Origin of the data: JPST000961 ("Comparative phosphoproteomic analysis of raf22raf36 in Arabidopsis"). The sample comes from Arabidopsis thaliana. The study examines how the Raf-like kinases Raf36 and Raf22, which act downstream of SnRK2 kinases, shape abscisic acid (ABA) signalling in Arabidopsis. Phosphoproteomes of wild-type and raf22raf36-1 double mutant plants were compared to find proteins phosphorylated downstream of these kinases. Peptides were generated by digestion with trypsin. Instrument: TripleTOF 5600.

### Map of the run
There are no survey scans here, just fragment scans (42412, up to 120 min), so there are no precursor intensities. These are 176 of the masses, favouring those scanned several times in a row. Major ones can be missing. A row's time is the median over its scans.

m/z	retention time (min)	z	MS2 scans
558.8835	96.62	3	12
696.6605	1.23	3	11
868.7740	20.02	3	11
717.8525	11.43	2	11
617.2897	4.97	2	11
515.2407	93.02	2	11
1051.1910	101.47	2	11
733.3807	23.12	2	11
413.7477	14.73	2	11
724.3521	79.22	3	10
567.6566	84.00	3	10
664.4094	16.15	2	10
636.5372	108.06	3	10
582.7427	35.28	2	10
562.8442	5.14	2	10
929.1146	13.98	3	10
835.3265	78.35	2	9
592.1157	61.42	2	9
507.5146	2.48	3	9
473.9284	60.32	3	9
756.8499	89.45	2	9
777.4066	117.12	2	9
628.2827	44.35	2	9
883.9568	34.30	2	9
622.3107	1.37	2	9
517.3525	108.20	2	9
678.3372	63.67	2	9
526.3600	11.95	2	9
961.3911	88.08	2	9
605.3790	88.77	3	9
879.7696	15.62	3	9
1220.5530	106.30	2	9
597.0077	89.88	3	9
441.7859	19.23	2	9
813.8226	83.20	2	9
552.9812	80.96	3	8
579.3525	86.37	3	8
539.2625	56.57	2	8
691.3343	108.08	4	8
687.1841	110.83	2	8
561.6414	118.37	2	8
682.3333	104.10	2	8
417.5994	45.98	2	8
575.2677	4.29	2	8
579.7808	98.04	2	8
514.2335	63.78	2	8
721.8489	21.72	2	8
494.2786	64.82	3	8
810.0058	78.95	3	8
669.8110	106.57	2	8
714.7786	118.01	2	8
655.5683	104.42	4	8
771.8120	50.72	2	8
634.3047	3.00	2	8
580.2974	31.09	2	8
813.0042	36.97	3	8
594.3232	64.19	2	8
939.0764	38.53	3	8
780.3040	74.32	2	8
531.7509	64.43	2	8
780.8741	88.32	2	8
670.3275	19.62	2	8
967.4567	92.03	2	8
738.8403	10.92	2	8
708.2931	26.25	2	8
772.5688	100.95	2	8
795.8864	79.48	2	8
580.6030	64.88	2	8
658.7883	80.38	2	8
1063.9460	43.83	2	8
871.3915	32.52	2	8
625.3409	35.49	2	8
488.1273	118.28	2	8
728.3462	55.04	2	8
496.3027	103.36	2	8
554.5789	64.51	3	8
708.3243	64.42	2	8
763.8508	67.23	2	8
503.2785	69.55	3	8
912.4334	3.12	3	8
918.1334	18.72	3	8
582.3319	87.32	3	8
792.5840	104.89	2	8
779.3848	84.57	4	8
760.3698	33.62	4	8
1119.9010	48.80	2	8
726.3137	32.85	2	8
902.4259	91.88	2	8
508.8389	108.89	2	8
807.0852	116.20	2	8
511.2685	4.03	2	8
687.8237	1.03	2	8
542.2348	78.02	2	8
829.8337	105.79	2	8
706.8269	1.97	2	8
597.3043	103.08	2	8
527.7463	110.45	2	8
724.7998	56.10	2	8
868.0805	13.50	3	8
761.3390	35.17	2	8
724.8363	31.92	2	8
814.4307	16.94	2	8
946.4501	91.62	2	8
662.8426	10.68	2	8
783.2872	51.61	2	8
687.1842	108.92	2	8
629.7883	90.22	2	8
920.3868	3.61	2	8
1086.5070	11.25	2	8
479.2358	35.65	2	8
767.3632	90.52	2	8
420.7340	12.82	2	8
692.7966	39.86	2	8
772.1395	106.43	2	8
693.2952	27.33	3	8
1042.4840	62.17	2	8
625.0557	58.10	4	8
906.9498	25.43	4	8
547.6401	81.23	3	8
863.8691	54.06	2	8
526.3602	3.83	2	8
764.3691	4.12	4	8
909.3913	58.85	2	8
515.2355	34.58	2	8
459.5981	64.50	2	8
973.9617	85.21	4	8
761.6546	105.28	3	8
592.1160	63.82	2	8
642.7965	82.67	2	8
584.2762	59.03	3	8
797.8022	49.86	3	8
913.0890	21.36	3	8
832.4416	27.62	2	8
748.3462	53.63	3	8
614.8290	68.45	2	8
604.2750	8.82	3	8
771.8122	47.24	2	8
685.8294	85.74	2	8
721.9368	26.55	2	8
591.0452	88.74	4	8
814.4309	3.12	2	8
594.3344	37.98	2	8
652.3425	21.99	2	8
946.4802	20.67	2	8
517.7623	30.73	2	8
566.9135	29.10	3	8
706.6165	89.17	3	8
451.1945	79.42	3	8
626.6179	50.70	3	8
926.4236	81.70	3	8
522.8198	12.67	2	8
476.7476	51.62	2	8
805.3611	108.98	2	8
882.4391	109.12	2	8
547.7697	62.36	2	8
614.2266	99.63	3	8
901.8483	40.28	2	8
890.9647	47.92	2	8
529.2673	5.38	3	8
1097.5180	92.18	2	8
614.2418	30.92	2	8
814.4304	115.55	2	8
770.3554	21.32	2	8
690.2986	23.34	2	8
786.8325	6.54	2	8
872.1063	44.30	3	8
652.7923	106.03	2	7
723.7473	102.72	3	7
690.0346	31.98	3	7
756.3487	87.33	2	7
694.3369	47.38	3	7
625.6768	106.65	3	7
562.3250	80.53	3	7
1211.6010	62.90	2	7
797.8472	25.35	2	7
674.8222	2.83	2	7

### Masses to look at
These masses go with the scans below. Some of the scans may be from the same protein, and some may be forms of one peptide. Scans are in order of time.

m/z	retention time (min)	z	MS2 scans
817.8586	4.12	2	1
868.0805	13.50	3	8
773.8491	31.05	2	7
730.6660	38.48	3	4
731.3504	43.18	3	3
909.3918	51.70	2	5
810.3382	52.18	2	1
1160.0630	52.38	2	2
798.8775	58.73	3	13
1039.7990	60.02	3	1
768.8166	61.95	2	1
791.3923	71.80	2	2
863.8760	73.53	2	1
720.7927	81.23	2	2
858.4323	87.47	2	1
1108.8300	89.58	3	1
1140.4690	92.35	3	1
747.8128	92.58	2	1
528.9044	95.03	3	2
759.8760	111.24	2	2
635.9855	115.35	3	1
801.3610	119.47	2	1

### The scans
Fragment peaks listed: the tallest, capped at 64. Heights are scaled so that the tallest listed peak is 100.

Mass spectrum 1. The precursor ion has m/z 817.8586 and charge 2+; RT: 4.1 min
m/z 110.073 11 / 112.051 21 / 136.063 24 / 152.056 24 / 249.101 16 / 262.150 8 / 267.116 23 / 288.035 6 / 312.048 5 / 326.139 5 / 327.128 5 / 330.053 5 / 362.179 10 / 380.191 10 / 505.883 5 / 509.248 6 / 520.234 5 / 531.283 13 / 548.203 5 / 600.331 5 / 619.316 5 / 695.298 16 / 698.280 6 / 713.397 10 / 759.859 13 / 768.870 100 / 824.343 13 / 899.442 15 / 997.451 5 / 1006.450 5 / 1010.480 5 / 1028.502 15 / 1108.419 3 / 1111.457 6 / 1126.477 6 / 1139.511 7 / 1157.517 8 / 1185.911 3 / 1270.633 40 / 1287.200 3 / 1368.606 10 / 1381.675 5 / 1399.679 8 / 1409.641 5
Proposed peptide: HELEEGELS[Phospho]PTASR
Probability: 98%
Peak identities: 262.150: y2+ +SR; 531.283: y5+ +PTA; 698.280: y6+ +S[Phospho]; 997.451: y9+ +GEL; 1126.477: y10+ +E; 1368.606: y12+ +LE; 267.116: b2+ +HE; 380.191: b3+ +L; 509.248: b4+ +E; 695.298: b6+ +EG; 824.343: b7+ +E; 713.397: y7-H3PO4+; 899.442: y9-H3PO4+; 1028.502: y10-H3PO4+; 1157.517: y11-H3PO4+; 1270.633: y12-H3PO4+; 1399.679: y13-H3PO4+; 249.101: b2-H2O+; 362.179: b3-H2O+; 1006.450: b9-H3PO4+; 768.870: p-H3PO4++; 110.073: imm. H

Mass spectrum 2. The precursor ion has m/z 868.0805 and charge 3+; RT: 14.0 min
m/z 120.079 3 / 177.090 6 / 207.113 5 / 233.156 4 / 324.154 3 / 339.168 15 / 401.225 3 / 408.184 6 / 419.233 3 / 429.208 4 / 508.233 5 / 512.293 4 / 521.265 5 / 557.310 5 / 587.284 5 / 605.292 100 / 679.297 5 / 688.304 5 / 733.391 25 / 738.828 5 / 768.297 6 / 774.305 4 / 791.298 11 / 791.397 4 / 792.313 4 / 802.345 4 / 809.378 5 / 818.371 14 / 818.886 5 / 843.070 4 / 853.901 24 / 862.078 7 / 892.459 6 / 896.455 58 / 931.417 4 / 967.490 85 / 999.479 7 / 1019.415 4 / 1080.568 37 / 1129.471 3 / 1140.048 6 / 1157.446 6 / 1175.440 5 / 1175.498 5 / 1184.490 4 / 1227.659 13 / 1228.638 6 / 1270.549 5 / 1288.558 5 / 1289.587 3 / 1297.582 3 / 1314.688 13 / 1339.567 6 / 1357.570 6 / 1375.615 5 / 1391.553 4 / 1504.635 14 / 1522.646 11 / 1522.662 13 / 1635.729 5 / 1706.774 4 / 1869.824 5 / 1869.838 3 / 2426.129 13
Proposed peptide: AGEALYALGAYFATTTT[Phospho]PVT[Phospho]PAKK
Probability: 20%
Alternative assignments: AGEALYALGAYFATTT[Phospho]TPVT[Phospho]PAKK - 10%; AGEALYALGAYFATT[Phospho]TT[Phospho]PVTPAKK - 5%; AGEALYALGAYFATTT[Phospho]T[Phospho]PVTPAKK - 5%
Peak identities for the first candidate: 1375.615: y12+; 688.304: y12++; 1522.662: y13+ +F; 999.479: y18++; 605.292: b6+; 1080.568: b11+; 1357.570: y12-H2O+; 679.297: y12-H2O++; 1504.635: y13-H2O+; 587.284: b6-H2O+; 862.078: p-H2O+++; 419.233: int. ALYA; 120.079: imm. F

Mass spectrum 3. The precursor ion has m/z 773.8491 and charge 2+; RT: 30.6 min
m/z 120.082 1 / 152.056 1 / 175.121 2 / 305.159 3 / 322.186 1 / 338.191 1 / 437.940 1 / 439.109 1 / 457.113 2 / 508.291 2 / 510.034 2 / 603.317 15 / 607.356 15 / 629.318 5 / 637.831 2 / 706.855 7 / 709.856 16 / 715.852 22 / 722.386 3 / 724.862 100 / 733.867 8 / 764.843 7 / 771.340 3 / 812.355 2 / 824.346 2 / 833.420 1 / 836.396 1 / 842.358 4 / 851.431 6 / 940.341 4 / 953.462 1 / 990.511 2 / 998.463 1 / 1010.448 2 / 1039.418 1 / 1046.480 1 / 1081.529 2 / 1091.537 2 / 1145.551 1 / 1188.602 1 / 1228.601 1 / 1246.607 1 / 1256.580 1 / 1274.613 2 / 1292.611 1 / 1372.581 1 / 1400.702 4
Proposed peptide: S[Phospho]SSPTREDVSVFR
Probability: 40%
Alternative assignments: SSS[Phospho]PTREDVSVFR - 30%; SS[Phospho]SPTREDVSVFR - 25%
Peak identities for the first candidate: 175.121: y1+ +R; 322.186: y2+ +F; 508.291: y4+ +SV; 607.356: y5+ +V; 722.386: y6+ +D; 851.431: y7+ +E; 603.317: y10++ +PTR; 940.341: b8+; 1039.418: b9+ +V; 1372.581: b12+ +SVF; 305.159: y2-NH3+; 833.420: y7-H2O+; 990.511: y8-NH3+; 1091.537: y9-NH3+; 1188.602: y10-NH3+; 637.831: y11-H2O++; 842.358: b8-H3PO4+; 1274.613: b12-H3PO4+; 724.862: p-H3PO4++; 764.843: p-H2O++; 120.082: imm. F

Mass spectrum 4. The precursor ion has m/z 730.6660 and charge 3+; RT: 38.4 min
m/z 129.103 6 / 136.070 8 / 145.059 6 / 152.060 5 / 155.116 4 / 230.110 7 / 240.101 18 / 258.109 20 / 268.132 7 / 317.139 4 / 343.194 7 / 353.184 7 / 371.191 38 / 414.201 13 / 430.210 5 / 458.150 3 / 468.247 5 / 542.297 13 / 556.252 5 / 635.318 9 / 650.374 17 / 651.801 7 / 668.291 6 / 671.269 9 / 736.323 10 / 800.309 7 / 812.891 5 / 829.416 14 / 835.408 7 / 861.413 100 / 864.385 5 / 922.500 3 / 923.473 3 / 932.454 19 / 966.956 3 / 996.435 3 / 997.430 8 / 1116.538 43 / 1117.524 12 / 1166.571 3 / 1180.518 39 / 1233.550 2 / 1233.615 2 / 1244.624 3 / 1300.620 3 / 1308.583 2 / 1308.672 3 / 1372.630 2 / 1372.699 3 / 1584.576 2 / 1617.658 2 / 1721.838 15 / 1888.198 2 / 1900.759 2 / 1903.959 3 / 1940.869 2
Proposed peptide: TS[Phospho]SIPSTQKPSPVEDSFM[Oxidation]R
Probability: 45%
Alternative assignments: TSS[Phospho]IPSTQKPSPVEDSFM[Oxidation]R - 30%; T[Phospho]SSIPSTQKPSPVEDSFM[Oxidation]R - 25%
Peak identities for the first candidate: 556.252: y4+; 671.269: y5+ +D; 800.309: y6+ +E; 996.435: y8+ +PV; 1180.518: y10+ +PS; 1308.583: y11+ +K; 812.891: y14++ +STQ; 1721.838: y15+ +P; 861.413: b16++; 736.323: y6-CH4SO+; 1244.624: y11-CH4SO+; 1903.959: y17-H2O+; 258.109: b3-H3PO4+; 371.191: b4-H3PO4+; 468.247: b5-H3PO4+; 1372.630: b13-H2O+; 1617.658: b15-NH3+; 230.110: int. TQ; 317.139: int. STQ

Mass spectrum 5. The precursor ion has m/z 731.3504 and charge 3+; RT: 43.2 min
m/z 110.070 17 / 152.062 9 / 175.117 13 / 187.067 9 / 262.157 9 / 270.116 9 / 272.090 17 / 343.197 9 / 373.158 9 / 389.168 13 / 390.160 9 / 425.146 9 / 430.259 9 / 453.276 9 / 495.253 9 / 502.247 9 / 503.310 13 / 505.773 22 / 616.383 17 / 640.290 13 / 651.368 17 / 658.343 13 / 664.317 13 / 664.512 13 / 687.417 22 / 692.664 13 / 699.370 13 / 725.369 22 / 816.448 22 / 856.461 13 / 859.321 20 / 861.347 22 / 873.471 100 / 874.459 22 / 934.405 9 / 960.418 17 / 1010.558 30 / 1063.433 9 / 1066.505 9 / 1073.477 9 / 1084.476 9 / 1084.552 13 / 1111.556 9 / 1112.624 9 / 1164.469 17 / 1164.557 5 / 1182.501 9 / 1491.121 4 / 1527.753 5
Proposed peptide: TRSS[Phospho]PELTETHGEALLQSR
Probability: 60%
Alternative assignments: TRS[Phospho]SPELTETHGEALLQSR - 20%; T[Phospho]RSSPELTETHGEALLQSR - 15%
Peak identities for the first candidate: 175.117: y1+ +R; 262.157: y2+ +S; 503.310: y4+ +LQ; 616.383: y5+ +L; 687.417: y6+ +A; 816.448: y7+ +E; 873.471: y8+ +G; 1010.558: y9+ +H; 505.773: y9++; 1111.556: y10+ +T; 1182.501: b10+; 856.461: y8-NH3+; 640.290: b6-H3PO4+; 934.405: b8-H2O+; 1063.433: b9-H2O+; 1084.552: b10-H3PO4+; 1164.469: b10-H2O+; 725.369: p-H2O+++; 110.070: imm. H; 874.459: y8+ isotope

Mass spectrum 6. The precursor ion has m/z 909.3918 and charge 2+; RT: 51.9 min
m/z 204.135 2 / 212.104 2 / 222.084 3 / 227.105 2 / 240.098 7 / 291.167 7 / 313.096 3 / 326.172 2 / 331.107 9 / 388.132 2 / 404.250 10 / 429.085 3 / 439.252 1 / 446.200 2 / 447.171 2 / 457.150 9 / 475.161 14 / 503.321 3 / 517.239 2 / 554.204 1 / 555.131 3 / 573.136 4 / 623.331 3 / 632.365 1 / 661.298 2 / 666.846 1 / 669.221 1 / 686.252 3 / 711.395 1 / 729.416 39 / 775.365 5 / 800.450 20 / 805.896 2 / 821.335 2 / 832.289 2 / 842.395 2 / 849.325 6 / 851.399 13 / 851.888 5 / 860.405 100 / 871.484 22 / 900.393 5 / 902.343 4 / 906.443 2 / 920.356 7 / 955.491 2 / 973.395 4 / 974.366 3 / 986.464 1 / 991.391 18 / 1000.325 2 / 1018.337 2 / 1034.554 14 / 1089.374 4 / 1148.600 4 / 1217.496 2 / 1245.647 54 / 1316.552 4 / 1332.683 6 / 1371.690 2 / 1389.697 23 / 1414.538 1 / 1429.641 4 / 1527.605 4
Proposed peptide: T[Phospho]SC[Carbamidomethyl]GSPNYAAPEVISGK
Probability: 55%
Alternative assignments: TS[Phospho]C[Carbamidomethyl]GSPNYAAPEVISGK - 40%
Peak identities for the first candidate: 204.135: y2+ +GK; 291.167: y3+ +S; 404.250: y4+ +I; 503.321: y5+ +V; 632.365: y6+ +E; 729.416: y7+ +P; 800.450: y8+ +A; 871.484: y9+ +A; 1034.554: y10+ +Y; 1148.600: y11+ +N; 1245.647: y12+ +P; 623.331: y12++; 1332.683: y13+ +S; 666.846: y13++; 1389.697: y14+ +G; 775.365: y15++ +C[Carbamidomethyl]; 429.085: b3+ +T[Phospho]SC[Carbamidomethyl]; 573.136: b5+ +GS; 1018.337: b9+; 1089.374: b10+ +A; 1414.538: b13+ +PEV; 1527.605: b14+ +I; 711.395: y7-H2O+; 1371.690: y14-H2O+; 331.107: b3-H3PO4+; 388.132: b4-H3PO4+; 475.161: b5-H3PO4+; 555.131: b5-H2O+; 686.252: b7-H3PO4+; 849.325: b8-H3PO4+; 920.356: b9-H3PO4+; 1000.325: b9-H2O+; 991.391: b10-H3PO4+; 1217.496: b12-H3PO4+; 1316.552: b13-H3PO4+; 1429.641: b14-H3PO4+; 860.405: p-H3PO4++; 900.393: p-H2O++; 212.104: int. PN; 227.105: int. PE; 326.172: int. PEV; 439.252: int. PEVI; 446.200: int. PNYA; 517.239: int. PNYAA

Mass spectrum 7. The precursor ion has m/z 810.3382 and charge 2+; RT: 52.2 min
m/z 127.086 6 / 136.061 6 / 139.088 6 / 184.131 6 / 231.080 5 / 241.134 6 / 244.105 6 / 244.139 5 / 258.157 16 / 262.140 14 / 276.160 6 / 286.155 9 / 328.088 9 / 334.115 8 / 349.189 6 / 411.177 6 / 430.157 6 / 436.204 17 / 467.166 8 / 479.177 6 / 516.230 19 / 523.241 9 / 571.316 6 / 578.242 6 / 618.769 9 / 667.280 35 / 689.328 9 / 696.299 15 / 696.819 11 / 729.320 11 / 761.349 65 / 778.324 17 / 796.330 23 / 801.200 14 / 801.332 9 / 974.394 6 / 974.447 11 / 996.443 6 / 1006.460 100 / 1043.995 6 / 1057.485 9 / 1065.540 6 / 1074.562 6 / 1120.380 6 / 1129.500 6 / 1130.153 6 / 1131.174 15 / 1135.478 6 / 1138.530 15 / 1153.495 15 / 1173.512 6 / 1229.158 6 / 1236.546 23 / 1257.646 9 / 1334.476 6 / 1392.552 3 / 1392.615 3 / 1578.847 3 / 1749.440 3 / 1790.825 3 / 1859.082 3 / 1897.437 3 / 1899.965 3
Proposed peptide: VWT[Phospho]M[Oxidation]PLEGSSSSDK
Probability: 99%
Peak identities: 262.140: y2+ +DK; 436.204: y4+ +SS; 523.241: y5+ +S; 667.280: y7+ +GS; 796.330: y8+ +E; 1006.460: y10+ +PL; 1153.495: y11+ +M[Oxidation]; 1334.476: y12+ +T[Phospho]; 286.155: b2+ +VW; 467.166: b3+ +T[Phospho]; 778.324: y8-H2O+; 1135.478: y11-H2O+; 1236.546: y12-H3PO4+; 618.769: y12-H3PO4++; 516.230: b4-H3PO4+; 1173.512: b11-H3PO4+; 258.157: a2+; 761.349: p-H3PO4++; 801.332: p-H2O++

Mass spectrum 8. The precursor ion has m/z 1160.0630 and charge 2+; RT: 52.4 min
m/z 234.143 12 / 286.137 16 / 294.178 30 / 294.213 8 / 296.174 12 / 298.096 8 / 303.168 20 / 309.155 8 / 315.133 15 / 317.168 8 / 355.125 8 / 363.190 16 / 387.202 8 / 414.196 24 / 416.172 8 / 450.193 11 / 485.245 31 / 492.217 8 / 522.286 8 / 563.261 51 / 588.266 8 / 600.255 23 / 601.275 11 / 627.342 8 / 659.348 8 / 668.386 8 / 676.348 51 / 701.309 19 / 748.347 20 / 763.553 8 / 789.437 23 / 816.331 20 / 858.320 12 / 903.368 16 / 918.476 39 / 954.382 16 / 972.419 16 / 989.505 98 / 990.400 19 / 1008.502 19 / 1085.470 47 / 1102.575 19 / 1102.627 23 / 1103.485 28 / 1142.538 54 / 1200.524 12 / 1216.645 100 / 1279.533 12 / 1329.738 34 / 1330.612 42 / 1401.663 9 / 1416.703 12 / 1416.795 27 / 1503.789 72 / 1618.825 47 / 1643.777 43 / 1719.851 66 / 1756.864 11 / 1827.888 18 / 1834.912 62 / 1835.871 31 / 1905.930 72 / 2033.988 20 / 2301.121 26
Proposed peptide: DGLQADTDSSINIAEILAEESK
Probability: 99%
Peak identities: 234.143: y2+ +SK; 363.190: y3+ +E; 492.217: y4+ +E; 563.261: y5+ +A; 676.348: y6+ +L; 789.437: y7+ +I; 918.476: y8+ +E; 989.505: y9+ +A; 1102.575: y10+ +I; 1216.645: y11+ +N; 1329.738: y12+ +I; 1416.795: y13+ +S; 1503.789: y14+ +S; 1618.825: y15+ +D; 1719.851: y16+ +T; 1834.912: y17+ +D; 1905.930: y18+ +A; 2033.988: y19+ +Q; 286.137: b3+ +DGL; 414.196: b4+ +Q; 485.245: b5+ +A; 600.255: b6+ +D; 701.309: b7+ +T; 816.331: b8+ +D; 903.368: b9+ +S; 990.400: b10+ +S; 1103.485: b11+ +I; 1330.612: b13+ +NI; 1401.663: b14+ +A; 1643.777: b16+ +EI; 1756.864: b17+ +L; 1827.888: b18+ +A; 1008.502: y19-H2O++; 1085.470: b11-H2O+; 1200.524: b12-NH3+; 315.133: int. QAD; 416.172: int. QADT

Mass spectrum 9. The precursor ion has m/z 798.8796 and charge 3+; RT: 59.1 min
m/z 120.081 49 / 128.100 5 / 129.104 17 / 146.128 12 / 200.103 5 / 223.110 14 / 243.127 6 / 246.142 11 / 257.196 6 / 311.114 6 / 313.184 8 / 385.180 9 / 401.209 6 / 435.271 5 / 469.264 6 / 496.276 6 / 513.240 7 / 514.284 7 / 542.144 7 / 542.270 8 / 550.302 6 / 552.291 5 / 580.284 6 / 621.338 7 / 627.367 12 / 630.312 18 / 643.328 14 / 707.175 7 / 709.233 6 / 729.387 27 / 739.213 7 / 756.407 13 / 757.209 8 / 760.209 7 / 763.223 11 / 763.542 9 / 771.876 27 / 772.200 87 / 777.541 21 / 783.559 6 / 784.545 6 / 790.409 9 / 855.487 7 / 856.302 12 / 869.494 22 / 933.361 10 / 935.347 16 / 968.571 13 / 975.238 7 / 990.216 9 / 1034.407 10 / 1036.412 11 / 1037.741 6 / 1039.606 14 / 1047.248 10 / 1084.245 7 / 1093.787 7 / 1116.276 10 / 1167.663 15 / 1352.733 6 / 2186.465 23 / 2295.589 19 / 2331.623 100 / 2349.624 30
Proposed peptide: no peptide assigned

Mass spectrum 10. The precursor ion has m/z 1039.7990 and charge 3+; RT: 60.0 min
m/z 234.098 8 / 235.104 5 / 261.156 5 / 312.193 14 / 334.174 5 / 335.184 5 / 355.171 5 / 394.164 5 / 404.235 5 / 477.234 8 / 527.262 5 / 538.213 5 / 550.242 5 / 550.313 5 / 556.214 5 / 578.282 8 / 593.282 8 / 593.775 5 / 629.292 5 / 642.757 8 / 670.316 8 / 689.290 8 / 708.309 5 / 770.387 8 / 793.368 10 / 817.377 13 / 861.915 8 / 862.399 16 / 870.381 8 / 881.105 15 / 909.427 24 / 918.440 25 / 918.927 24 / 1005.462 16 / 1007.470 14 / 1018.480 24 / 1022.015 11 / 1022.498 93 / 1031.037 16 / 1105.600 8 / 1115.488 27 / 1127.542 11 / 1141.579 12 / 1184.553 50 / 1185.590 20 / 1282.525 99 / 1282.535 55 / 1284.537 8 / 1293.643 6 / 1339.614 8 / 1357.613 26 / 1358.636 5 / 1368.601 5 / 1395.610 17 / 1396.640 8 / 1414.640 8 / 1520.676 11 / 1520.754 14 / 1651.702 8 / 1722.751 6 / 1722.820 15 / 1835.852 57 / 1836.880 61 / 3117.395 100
Proposed peptide: TVDDGIHELFTEYMALPS[Phospho]PQNTTSEGGK
Probability: 90%
Peak identities: 261.156: y3+ +GGK; 477.234: y5+ +SE; 578.282: y6+ +T; 793.368: y8+ +NT; 1018.480: y10+ +PQ; 1282.535: y12+ +PS[Phospho]; 1395.610: y13+ +L; 1127.542: b10+; 1357.613: b12+ +TE; 1520.676: b13+ +Y; 1651.702: b14+ +M; 1722.751: b15+ +A; 861.915: b15++; 1835.852: b16+ +L; 918.440: b16++; 1184.553: y12-H3PO4+; 689.290: y13-H2O++; 1141.579: y21-H3PO4++; 1339.614: b12-H2O+; 670.316: b12-H2O++; 817.377: b14-H2O++; 909.427: b16-H2O++; 3117.395: p+; 394.164: int. TEY; 527.262: int. HELF; 629.292: int. PQNTTS; 918.927: b16++ isotope; 1358.636: b12+ isotope; 1836.880: b16+ isotope

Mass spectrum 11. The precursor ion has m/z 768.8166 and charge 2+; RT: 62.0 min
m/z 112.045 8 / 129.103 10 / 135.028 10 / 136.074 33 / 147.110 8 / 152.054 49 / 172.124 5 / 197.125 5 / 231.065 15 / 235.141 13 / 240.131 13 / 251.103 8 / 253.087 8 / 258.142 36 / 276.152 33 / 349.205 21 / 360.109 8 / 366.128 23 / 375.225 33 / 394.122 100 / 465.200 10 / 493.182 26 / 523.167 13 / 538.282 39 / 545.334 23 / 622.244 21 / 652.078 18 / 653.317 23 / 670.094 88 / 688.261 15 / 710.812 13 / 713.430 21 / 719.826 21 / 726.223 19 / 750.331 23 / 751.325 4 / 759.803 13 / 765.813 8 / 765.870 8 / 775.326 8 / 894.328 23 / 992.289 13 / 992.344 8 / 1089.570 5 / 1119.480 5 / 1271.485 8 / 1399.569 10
Proposed peptide: HDDSSDS[Phospho]PAPVTTK
Probability: 40%
Alternative assignments: HDDSS[Phospho]DSPAPVTTK - 25%; HDDS[Phospho]SDSPAPVTTK - 25%
Peak identities for the first candidate: 147.110: y1+ +K; 349.205: y3+ +TT; 545.334: y5+ +PV; 713.430: y7+ +PA; 1399.569: y13+; 253.087: b2+ +HD; 992.289: b9+; 129.103: y1-H2O+; 726.223: b7-H3PO4+; 894.328: b9-H3PO4+; 1271.485: b12-H2O+; 719.826: p-H3PO4++; 759.803: p-H2O++

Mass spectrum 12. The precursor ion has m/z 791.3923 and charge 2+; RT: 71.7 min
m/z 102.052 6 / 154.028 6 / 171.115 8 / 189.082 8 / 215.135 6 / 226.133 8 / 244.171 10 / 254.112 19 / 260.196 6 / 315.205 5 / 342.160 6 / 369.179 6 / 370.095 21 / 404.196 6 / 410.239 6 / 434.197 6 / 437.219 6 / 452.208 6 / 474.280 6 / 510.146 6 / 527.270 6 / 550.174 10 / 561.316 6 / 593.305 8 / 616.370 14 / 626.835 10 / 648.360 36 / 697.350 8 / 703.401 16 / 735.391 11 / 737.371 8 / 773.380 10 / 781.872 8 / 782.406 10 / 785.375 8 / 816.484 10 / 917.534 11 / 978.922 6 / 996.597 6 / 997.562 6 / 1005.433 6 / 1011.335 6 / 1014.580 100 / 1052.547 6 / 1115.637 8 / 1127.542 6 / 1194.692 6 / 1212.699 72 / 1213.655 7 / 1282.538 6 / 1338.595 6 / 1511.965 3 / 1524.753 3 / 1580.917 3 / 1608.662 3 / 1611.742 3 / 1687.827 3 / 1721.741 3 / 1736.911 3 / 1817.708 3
Proposed peptide: STT[Phospho]PTPTLSGLTTPK
Probability: 95%
Peak identities: 244.171: y2+ +PK; 616.370: y6+; 703.401: y7+ +S; 816.484: y8+ +L; 917.534: y9+ +T; 1014.580: y10+ +P; 1115.637: y11+ +T; 1212.699: y12+ +P; 697.350: y13++ +T[Phospho]; 189.082: b2+ +ST; 370.095: b3+ +T[Phospho]; 1338.595: b13+; 996.597: y10-H2O+; 997.562: y10-NH3+; 1194.692: y12-H2O+; 648.360: y13-H3PO4++; 369.179: b4-H3PO4+; 550.174: b5-H2O+; 1005.433: b10-H2O+; 782.406: p-H2O++; 171.115: int. GL; 215.135: int. TL

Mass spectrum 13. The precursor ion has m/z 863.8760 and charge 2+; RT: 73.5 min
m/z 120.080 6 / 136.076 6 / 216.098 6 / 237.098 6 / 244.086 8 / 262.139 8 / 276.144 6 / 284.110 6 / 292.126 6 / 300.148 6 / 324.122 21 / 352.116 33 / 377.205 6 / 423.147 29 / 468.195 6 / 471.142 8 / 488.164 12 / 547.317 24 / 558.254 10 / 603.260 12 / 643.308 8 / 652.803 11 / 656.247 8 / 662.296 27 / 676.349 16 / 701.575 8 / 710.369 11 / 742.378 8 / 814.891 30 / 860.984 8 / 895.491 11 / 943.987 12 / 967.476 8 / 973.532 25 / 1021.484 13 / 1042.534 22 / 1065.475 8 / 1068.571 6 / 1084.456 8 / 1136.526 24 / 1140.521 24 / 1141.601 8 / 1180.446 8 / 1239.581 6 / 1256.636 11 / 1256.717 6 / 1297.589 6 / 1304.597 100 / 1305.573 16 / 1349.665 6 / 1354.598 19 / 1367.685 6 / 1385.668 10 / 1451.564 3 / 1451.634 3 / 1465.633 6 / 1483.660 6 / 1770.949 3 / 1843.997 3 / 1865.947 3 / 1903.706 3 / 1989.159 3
Proposed peptide: NEEDVS[Phospho]PSLEGLTEK
Probability: 99%
Peak identities: 276.144: y2+ +EK; 377.205: y3+ +T; 547.317: y5+ +GL; 676.349: y6+ +E; 973.532: y9+ +PSL; 1140.521: y10+ +S[Phospho]; 1239.581: y11+ +V; 1354.598: y12+ +D; 1483.660: y13+ +E; 244.086: b2+ +NE; 488.164: b4+ +ED; 1180.446: b10+; 1451.564: b13+ +GLT; 1042.534: y10-H3PO4+; 1141.601: y11-H3PO4+; 1256.636: y12-H3PO4+; 1385.668: y13-H3PO4+; 1465.633: y13-H2O+; 471.142: b4-NH3+; 656.247: b6-H3PO4+; 216.098: a2+; 814.891: p-H3PO4++

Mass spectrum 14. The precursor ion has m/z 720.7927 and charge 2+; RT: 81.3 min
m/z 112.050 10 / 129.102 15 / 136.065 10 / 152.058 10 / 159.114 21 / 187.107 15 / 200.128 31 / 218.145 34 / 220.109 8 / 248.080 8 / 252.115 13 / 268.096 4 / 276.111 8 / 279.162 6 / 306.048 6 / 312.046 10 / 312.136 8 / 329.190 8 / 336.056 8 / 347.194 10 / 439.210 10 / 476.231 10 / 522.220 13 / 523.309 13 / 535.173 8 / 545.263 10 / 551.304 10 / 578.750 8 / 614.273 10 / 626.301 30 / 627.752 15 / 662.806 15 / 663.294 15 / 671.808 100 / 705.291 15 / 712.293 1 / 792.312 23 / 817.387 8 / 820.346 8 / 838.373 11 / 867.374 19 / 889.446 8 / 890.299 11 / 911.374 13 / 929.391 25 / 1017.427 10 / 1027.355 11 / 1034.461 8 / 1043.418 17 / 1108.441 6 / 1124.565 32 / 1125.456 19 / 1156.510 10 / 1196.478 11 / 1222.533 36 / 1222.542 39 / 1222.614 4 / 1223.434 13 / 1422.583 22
Proposed peptide: SVLNHSC[Carbamidomethyl]S[Phospho]EEAK
Probability: 95%
Peak identities: 218.145: y2+ +AK; 347.194: y3+ +E; 476.231: y4+ +E; 890.299: y7+ +SC[Carbamidomethyl]S[Phospho]; 1027.355: y8+ +H; 627.752: y10++ +LN; 187.107: b2+ +SV; 551.304: b5+ +LNH; 1223.434: b10+; 129.102: y1-H2O+; 329.190: y3-H2O+; 545.263: y5-H3PO4+; 705.291: y6-H3PO4+; 792.312: y7-H3PO4+; 929.391: y8-H3PO4+; 1043.418: y9-H3PO4+; 522.220: y9-H3PO4++; 1156.510: y10-H3PO4+; 578.750: y10-H3PO4++; 867.374: b8-H3PO4+; 1125.456: b10-H3PO4+; 1196.478: b11-H3PO4+; 159.114: a2+; 671.808: p-H3PO4++; 712.293: p-NH3++

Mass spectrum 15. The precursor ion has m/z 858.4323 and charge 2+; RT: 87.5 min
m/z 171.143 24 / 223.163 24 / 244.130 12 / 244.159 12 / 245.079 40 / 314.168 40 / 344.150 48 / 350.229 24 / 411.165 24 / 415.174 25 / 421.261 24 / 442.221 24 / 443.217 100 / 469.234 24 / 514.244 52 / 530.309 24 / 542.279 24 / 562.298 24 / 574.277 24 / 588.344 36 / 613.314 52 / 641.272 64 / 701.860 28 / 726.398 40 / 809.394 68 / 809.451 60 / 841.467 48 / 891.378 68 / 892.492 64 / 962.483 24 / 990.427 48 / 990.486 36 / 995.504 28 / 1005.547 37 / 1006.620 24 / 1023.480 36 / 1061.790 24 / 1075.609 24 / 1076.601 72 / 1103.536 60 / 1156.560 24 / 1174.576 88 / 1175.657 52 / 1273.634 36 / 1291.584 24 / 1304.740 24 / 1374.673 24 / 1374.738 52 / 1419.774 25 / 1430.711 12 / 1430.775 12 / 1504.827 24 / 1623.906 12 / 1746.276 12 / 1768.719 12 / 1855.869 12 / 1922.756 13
Proposed peptide: VVDEVAIVHLTES[Phospho]PK
Probability: 95%
Peak identities: 244.159: y2+ +PK; 411.165: y3+ +S[Phospho]; 641.272: y5+ +TE; 891.378: y7+ +HL; 990.486: y8+ +V; 1103.536: y9+ +I; 1174.576: y10+ +A; 1273.634: y11+ +V; 701.860: y12++ +E; 314.168: b3+ +VVD; 443.217: b4+ +E; 542.279: b5+ +V; 613.314: b6+ +A; 726.398: b7+ +I; 1075.609: b10+ +VHL; 442.221: y4-H3PO4+; 892.492: y8-H3PO4+; 1005.547: y9-H3PO4+; 1076.601: y10-H3PO4+; 1156.560: y10-H2O+; 1175.657: y11-H3PO4+; 588.344: y11-H3PO4++; 1304.740: y12-H3PO4+; 1419.774: y13-H3PO4+; 1374.738: b13-H3PO4+; 171.143: a2+; 809.451: p-H3PO4++; 245.079: int. DE; 415.174: int. DEVA

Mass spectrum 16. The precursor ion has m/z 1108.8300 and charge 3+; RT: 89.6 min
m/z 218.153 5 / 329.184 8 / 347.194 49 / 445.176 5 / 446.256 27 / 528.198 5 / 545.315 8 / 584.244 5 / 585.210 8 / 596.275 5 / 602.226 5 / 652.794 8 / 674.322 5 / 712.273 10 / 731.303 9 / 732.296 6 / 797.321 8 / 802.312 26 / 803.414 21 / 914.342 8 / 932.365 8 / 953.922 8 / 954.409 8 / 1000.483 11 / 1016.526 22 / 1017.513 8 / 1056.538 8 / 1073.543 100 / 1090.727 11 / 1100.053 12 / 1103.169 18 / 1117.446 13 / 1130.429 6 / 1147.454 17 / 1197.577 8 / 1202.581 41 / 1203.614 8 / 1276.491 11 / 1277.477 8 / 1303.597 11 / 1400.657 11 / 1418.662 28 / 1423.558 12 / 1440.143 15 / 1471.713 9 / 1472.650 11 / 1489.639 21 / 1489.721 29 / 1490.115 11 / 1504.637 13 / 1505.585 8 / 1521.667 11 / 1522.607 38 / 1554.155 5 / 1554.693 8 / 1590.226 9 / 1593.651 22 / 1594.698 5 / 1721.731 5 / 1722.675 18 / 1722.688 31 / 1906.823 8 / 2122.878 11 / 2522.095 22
Proposed peptide: AEEGNTEAESEEFVAEIADTEGNVEEVVEAK
Probability: 99%
Peak identities: 218.153: y2+ +AK; 347.194: y3+ +E; 446.256: y4+ +V; 545.315: y5+ +V; 803.414: y7+ +EE; 1016.526: y9+ +NV; 1073.543: y10+ +G; 1202.581: y11+ +E; 1303.597: y12+ +T; 1418.662: y13+ +D; 1489.721: y14+ +A; 1197.577: y22++; 602.226: b6+; 731.303: b7+ +E; 802.312: b8+ +A; 1147.454: b11+ +ESE; 1276.491: b12+ +E; 1423.558: b13+ +F; 1522.607: b14+ +V; 1593.651: b15+ +A; 1722.688: b16+ +E; 1906.823: b18+ +IA; 2122.878: b20+ +DT; 2522.095: b24+; 329.184: y3-H2O+; 1056.538: y10-NH3+; 1400.657: y13-H2O+; 1471.713: y14-H2O+; 1472.650: y14-NH3+; 1489.639: y28-NH3++; 1554.155: y29-NH3++; 584.244: b6-H2O+; 585.210: b6-NH3+; 914.342: b9-NH3+; 1130.429: b11-NH3+; 1504.637: b14-H2O+; 1505.585: b14-NH3+; 1103.169: p-NH3+++; 732.296: b7+ isotope; 1017.513: y9+ isotope; 1277.477: b12+ isotope

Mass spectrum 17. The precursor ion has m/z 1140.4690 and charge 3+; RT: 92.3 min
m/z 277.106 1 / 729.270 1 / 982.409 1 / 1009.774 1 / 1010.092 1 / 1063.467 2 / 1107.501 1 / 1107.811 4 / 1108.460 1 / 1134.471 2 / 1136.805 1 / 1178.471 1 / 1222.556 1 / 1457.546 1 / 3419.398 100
Proposed peptide: YGGDAGDRS[Phospho]PTHYPQAEEGEDEDEVNNLFK
Probability: 40%
Alternative assignments: Y[Phospho]GGDAGDRSPTHYPQAEEGEDEDEVNNLFK - 10%; YGGDAGDRSPT[Phospho]HYPQAEEGEDEDEVNNLFK - 5%
Peak identities for the first candidate: 1107.501: y9+; 1222.556: y10+ +D; 1063.467: y18++; 1457.546: b13+; 729.270: b13++; 1107.811: p-H3PO4+++; 1134.471: p-H2O+++; 3419.398: p+

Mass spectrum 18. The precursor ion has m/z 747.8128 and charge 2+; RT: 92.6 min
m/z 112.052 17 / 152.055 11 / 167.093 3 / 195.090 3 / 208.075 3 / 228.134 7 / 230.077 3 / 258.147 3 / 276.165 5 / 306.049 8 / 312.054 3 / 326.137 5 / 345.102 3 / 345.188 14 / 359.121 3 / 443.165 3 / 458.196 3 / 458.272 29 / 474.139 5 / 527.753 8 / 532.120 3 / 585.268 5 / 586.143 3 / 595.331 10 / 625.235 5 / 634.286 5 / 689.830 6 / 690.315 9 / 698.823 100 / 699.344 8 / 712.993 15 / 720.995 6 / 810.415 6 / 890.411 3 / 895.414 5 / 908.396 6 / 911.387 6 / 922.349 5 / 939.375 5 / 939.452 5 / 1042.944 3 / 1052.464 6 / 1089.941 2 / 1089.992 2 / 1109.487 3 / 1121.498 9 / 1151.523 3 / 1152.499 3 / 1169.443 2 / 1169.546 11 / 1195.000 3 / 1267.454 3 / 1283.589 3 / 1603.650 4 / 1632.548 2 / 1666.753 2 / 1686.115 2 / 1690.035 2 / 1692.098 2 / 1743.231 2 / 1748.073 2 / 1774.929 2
Proposed peptide: LNDDENTHIS[Phospho]TR
Probability: 90%
Alternative assignments: LNDDENTHIST[Phospho]R - 5%
Peak identities for the first candidate: 276.165: y2+ +TR; 443.165: y3+ +S[Phospho]; 908.396: y7+; 228.134: b2+ +LN; 458.196: b4+ +DD; 939.375: b8+; 1052.464: b9+ +I; 345.188: y3-H3PO4+; 458.272: y4-H3PO4+; 595.331: y5-H3PO4+; 810.415: y7-H3PO4+; 890.411: y7-H2O+; 939.452: y8-H3PO4+; 527.753: y9-H3PO4++; 1169.546: y10-H3PO4+; 585.268: y10-H3PO4++; 625.235: y10-H2O++; 1283.589: y11-H3PO4+; 326.137: b3-NH3+; 922.349: b8-NH3+; 1121.498: b10-H3PO4+; 911.387: a8+; 698.823: p-H3PO4++; 230.077: int. ND; 345.102: int. NDD; 359.121: int. DEN; 474.139: int. NDDE

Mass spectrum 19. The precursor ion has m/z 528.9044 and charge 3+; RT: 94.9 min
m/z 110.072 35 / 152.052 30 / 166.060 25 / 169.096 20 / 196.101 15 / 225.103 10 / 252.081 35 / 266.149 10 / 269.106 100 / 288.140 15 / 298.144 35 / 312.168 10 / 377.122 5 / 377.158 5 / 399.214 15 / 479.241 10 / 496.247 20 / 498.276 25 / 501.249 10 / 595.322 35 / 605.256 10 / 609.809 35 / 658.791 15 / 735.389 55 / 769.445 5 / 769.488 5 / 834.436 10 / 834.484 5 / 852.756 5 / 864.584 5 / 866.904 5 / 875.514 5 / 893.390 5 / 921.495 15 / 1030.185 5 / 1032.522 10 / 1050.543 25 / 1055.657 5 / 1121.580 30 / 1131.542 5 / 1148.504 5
Proposed peptide: MHPAESVAS[Phospho]PVSHR
Probability: 99%
Peak identities: 312.168: y2+ +HR; 399.214: y3+ +S; 498.276: y4+ +V; 595.322: y5+ +P; 1148.504: y10+; 658.791: y12++ +PA; 269.106: b2+ +MH; 735.389: y7-H3PO4+; 834.436: y8-H3PO4+; 921.495: y9-H3PO4+; 501.249: y9-H2O++; 1050.543: y10-H3PO4+; 1121.580: y11-H3PO4+; 609.809: y12-H3PO4++; 496.247: p-H3PO4+++; 169.096: int. PA; 110.072: imm. H

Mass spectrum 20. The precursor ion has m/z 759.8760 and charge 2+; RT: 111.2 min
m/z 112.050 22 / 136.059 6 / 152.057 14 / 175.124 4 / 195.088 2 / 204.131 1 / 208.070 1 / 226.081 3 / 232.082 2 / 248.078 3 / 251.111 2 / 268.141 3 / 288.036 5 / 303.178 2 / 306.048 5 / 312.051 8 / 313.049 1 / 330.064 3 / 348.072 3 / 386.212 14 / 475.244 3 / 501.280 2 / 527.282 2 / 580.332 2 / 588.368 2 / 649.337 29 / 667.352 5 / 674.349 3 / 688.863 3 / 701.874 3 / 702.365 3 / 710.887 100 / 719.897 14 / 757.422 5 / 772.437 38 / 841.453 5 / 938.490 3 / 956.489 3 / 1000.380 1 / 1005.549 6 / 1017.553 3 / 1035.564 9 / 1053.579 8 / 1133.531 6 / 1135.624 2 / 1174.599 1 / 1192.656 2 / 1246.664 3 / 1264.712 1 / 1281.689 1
Proposed peptide: TQRPPS[Phospho]PSLTAQR
Probability: 95%
Peak identities: 175.124: y1+ +R; 303.178: y2+ +Q; 475.244: y4+ +TA; 588.368: y5+ +L; 772.437: y7+ +PS; 1133.531: y10+ +PPS[Phospho]; 386.212: b3+ +TQR; 580.332: b5+ +PP; 841.453: y8-H3PO4+; 938.490: y9-H3PO4+; 1035.564: y10-H3PO4+; 649.337: b6-H3PO4+; 1246.664: b12-H3PO4+; 710.887: p-H3PO4++

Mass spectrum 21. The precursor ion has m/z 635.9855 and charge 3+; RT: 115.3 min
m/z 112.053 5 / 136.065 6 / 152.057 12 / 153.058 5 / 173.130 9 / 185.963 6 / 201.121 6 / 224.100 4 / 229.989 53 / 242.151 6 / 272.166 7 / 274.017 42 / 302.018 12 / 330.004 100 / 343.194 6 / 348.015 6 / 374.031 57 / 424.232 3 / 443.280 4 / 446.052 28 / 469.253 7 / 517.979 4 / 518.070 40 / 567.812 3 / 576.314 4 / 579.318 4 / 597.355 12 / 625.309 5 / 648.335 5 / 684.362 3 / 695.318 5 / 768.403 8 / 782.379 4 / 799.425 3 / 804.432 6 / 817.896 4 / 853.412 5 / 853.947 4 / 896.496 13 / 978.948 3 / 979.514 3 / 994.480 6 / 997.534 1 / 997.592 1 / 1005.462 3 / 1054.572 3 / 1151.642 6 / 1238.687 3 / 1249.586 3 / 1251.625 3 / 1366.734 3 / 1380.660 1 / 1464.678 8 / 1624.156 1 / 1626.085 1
Proposed peptide: TVAAVAGSPGTPTTPGS[Phospho]ARK
Probability: 95%
Peak identities: 695.318: y6+; 994.480: y9+ +PTT; 1249.586: y12+ +PGT; 625.309: y12++; 1464.678: y15+ +AGS; 782.379: y16++ +V; 817.896: y17++ +A; 853.412: y18++ +A; 201.121: b2+ +TV; 272.166: b3+ +A; 343.194: b4+ +A; 443.280: y4-H3PO4+; 597.355: y6-H3PO4+; 799.425: y8-H3PO4+; 896.496: y9-H3PO4+; 997.534: y10-H3PO4+; 1054.572: y11-H3PO4+; 1151.642: y12-H3PO4+; 576.314: y12-H3PO4++; 648.335: y14-H3PO4++; 1366.734: y15-H3PO4+; 804.432: y18-H3PO4++; 853.947: y19-H3PO4++; 173.130: a2+; 242.151: int. VAA

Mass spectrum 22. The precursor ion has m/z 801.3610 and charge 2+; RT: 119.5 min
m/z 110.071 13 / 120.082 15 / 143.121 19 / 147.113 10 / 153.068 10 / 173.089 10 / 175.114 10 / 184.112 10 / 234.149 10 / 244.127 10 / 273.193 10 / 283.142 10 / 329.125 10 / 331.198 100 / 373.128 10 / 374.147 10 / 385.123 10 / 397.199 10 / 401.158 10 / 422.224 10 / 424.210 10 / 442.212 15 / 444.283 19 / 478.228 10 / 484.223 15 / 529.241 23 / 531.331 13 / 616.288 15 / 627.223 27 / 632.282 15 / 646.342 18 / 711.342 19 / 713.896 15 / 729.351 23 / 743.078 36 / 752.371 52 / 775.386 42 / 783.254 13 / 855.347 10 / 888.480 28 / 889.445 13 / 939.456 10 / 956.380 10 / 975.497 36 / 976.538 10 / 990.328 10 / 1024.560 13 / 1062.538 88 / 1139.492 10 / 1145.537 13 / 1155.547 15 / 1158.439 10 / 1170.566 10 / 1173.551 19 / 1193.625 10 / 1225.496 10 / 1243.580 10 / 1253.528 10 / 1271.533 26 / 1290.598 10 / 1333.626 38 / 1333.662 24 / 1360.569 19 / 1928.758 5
Proposed peptide: GLAS[Phospho]MSSLEDSLPSK
Probability: 99%
Peak identities: 147.113: y1+ +K; 234.149: y2+ +S; 331.198: y3+ +P; 444.283: y4+ +L; 646.342: y6+ +DS; 775.386: y7+ +E; 888.480: y8+ +L; 975.497: y9+ +S; 1062.538: y10+ +S; 1360.569: y12+ +S[Phospho]M; 627.223: b6+; 956.380: b9+ +SLE; 1158.439: b11+ +DS; 1271.533: b12+ +L; 1333.626: y13-H3PO4+; 442.212: b5-H3PO4+; 529.241: b6-H3PO4+; 616.288: b7-H3PO4+; 729.351: b8-H3PO4+; 1173.551: b12-H3PO4+; 1253.528: b12-H2O+; 143.121: a2+; 752.371: p-H3PO4++

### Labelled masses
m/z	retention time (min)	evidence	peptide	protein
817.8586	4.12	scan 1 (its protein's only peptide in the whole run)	HELEEGELS[Phospho]PTASR	SNL6 (rests on one peptide)
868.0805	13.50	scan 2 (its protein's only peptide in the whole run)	AGEALYALGAYFATTTT[Phospho]PVT[Phospho]PAKK (only a guess)	JAL33, if the peptide is right (rests on one peptide)
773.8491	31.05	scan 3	S[Phospho]SSPTREDVSVFR (site uncertain)	RRM domain-containing protein (A0A5S9YBN2)
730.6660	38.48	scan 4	TS[Phospho]SIPSTQKPSPVEDSFM[Oxidation]R (site uncertain)	PHR1
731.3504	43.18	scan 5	TRSS[Phospho]PELTETHGEALLQSR (site uncertain)	F15G16.80
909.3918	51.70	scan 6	T[Phospho]SC[Carbamidomethyl]GSPNYAAPEVISGK (site uncertain)	KIN10 (or a close relative)
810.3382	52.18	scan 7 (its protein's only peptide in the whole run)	VWT[Phospho]M[Oxidation]PLEGSSSSDK	UGT80A2 (rests on one peptide)
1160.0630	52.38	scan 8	DGLQADTDSSINIAEILAEESK	NAI2
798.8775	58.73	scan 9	unassigned	-
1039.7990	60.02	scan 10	TVDDGIHELFTEYMALPS[Phospho]PQNTTSEGGK	HAT
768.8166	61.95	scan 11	HDDSSDS[Phospho]PAPVTTK (site uncertain)	CBF5
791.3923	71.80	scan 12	STT[Phospho]PTPTLSGLTTPK	Regulator of chromosome condensation (RCC1) family with FYVE zinc finger domain-containing protein (F4K148)
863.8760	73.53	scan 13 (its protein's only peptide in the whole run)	NEEDVS[Phospho]PSLEGLTEK	MP3 (rests on one peptide)
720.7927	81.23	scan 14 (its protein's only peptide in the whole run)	SVLNHSC[Carbamidomethyl]S[Phospho]EEAK	hypothetical protein (A0A384LJL0) (rests on one peptide)
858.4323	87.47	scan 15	VVDEVAIVHLTES[Phospho]PK	RRM domain-containing protein (A0A5S9YBN2)
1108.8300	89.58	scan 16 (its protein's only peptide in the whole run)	AEEGNTEAESEEFVAEIADTEGNVEEVVEAK	At4g17560 (rests on one peptide)
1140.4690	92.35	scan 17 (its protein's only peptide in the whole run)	YGGDAGDRS[Phospho]PTHYPQAEEGEDEDEVNNLFK (only a guess)	IWS1, if the peptide is right (rests on one peptide)
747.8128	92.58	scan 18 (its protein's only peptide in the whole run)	LNDDENTHIS[Phospho]TR (site uncertain)	At1g53430 (rests on one peptide)
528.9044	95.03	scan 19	MHPAESVAS[Phospho]PVSHR	KIN10
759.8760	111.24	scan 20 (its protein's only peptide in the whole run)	TQRPPS[Phospho]PSLTAQR	PUX13 (rests on one peptide)
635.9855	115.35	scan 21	TVAAVAGSPGTPTTPGS[Phospho]ARK	DRMH1
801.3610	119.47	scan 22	GLAS[Phospho]MSSLEDSLPSK	O3L4

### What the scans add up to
- Scans 3 and 15: 2 peptides of RRM domain-containing protein (C24_LOCUS24749, A0A5S9YBN2). These scans cover residues 111-123 and 267-281 of its 308 residues.
- Scans 6 and 19: 2 peptides of SNF1-related protein kinase catalytic subunit alpha KIN10 (KIN10, Q38997). These scans cover residues 175-191 and 356-369 of its 512 residues. 1 of the peptides could also come from a close relative.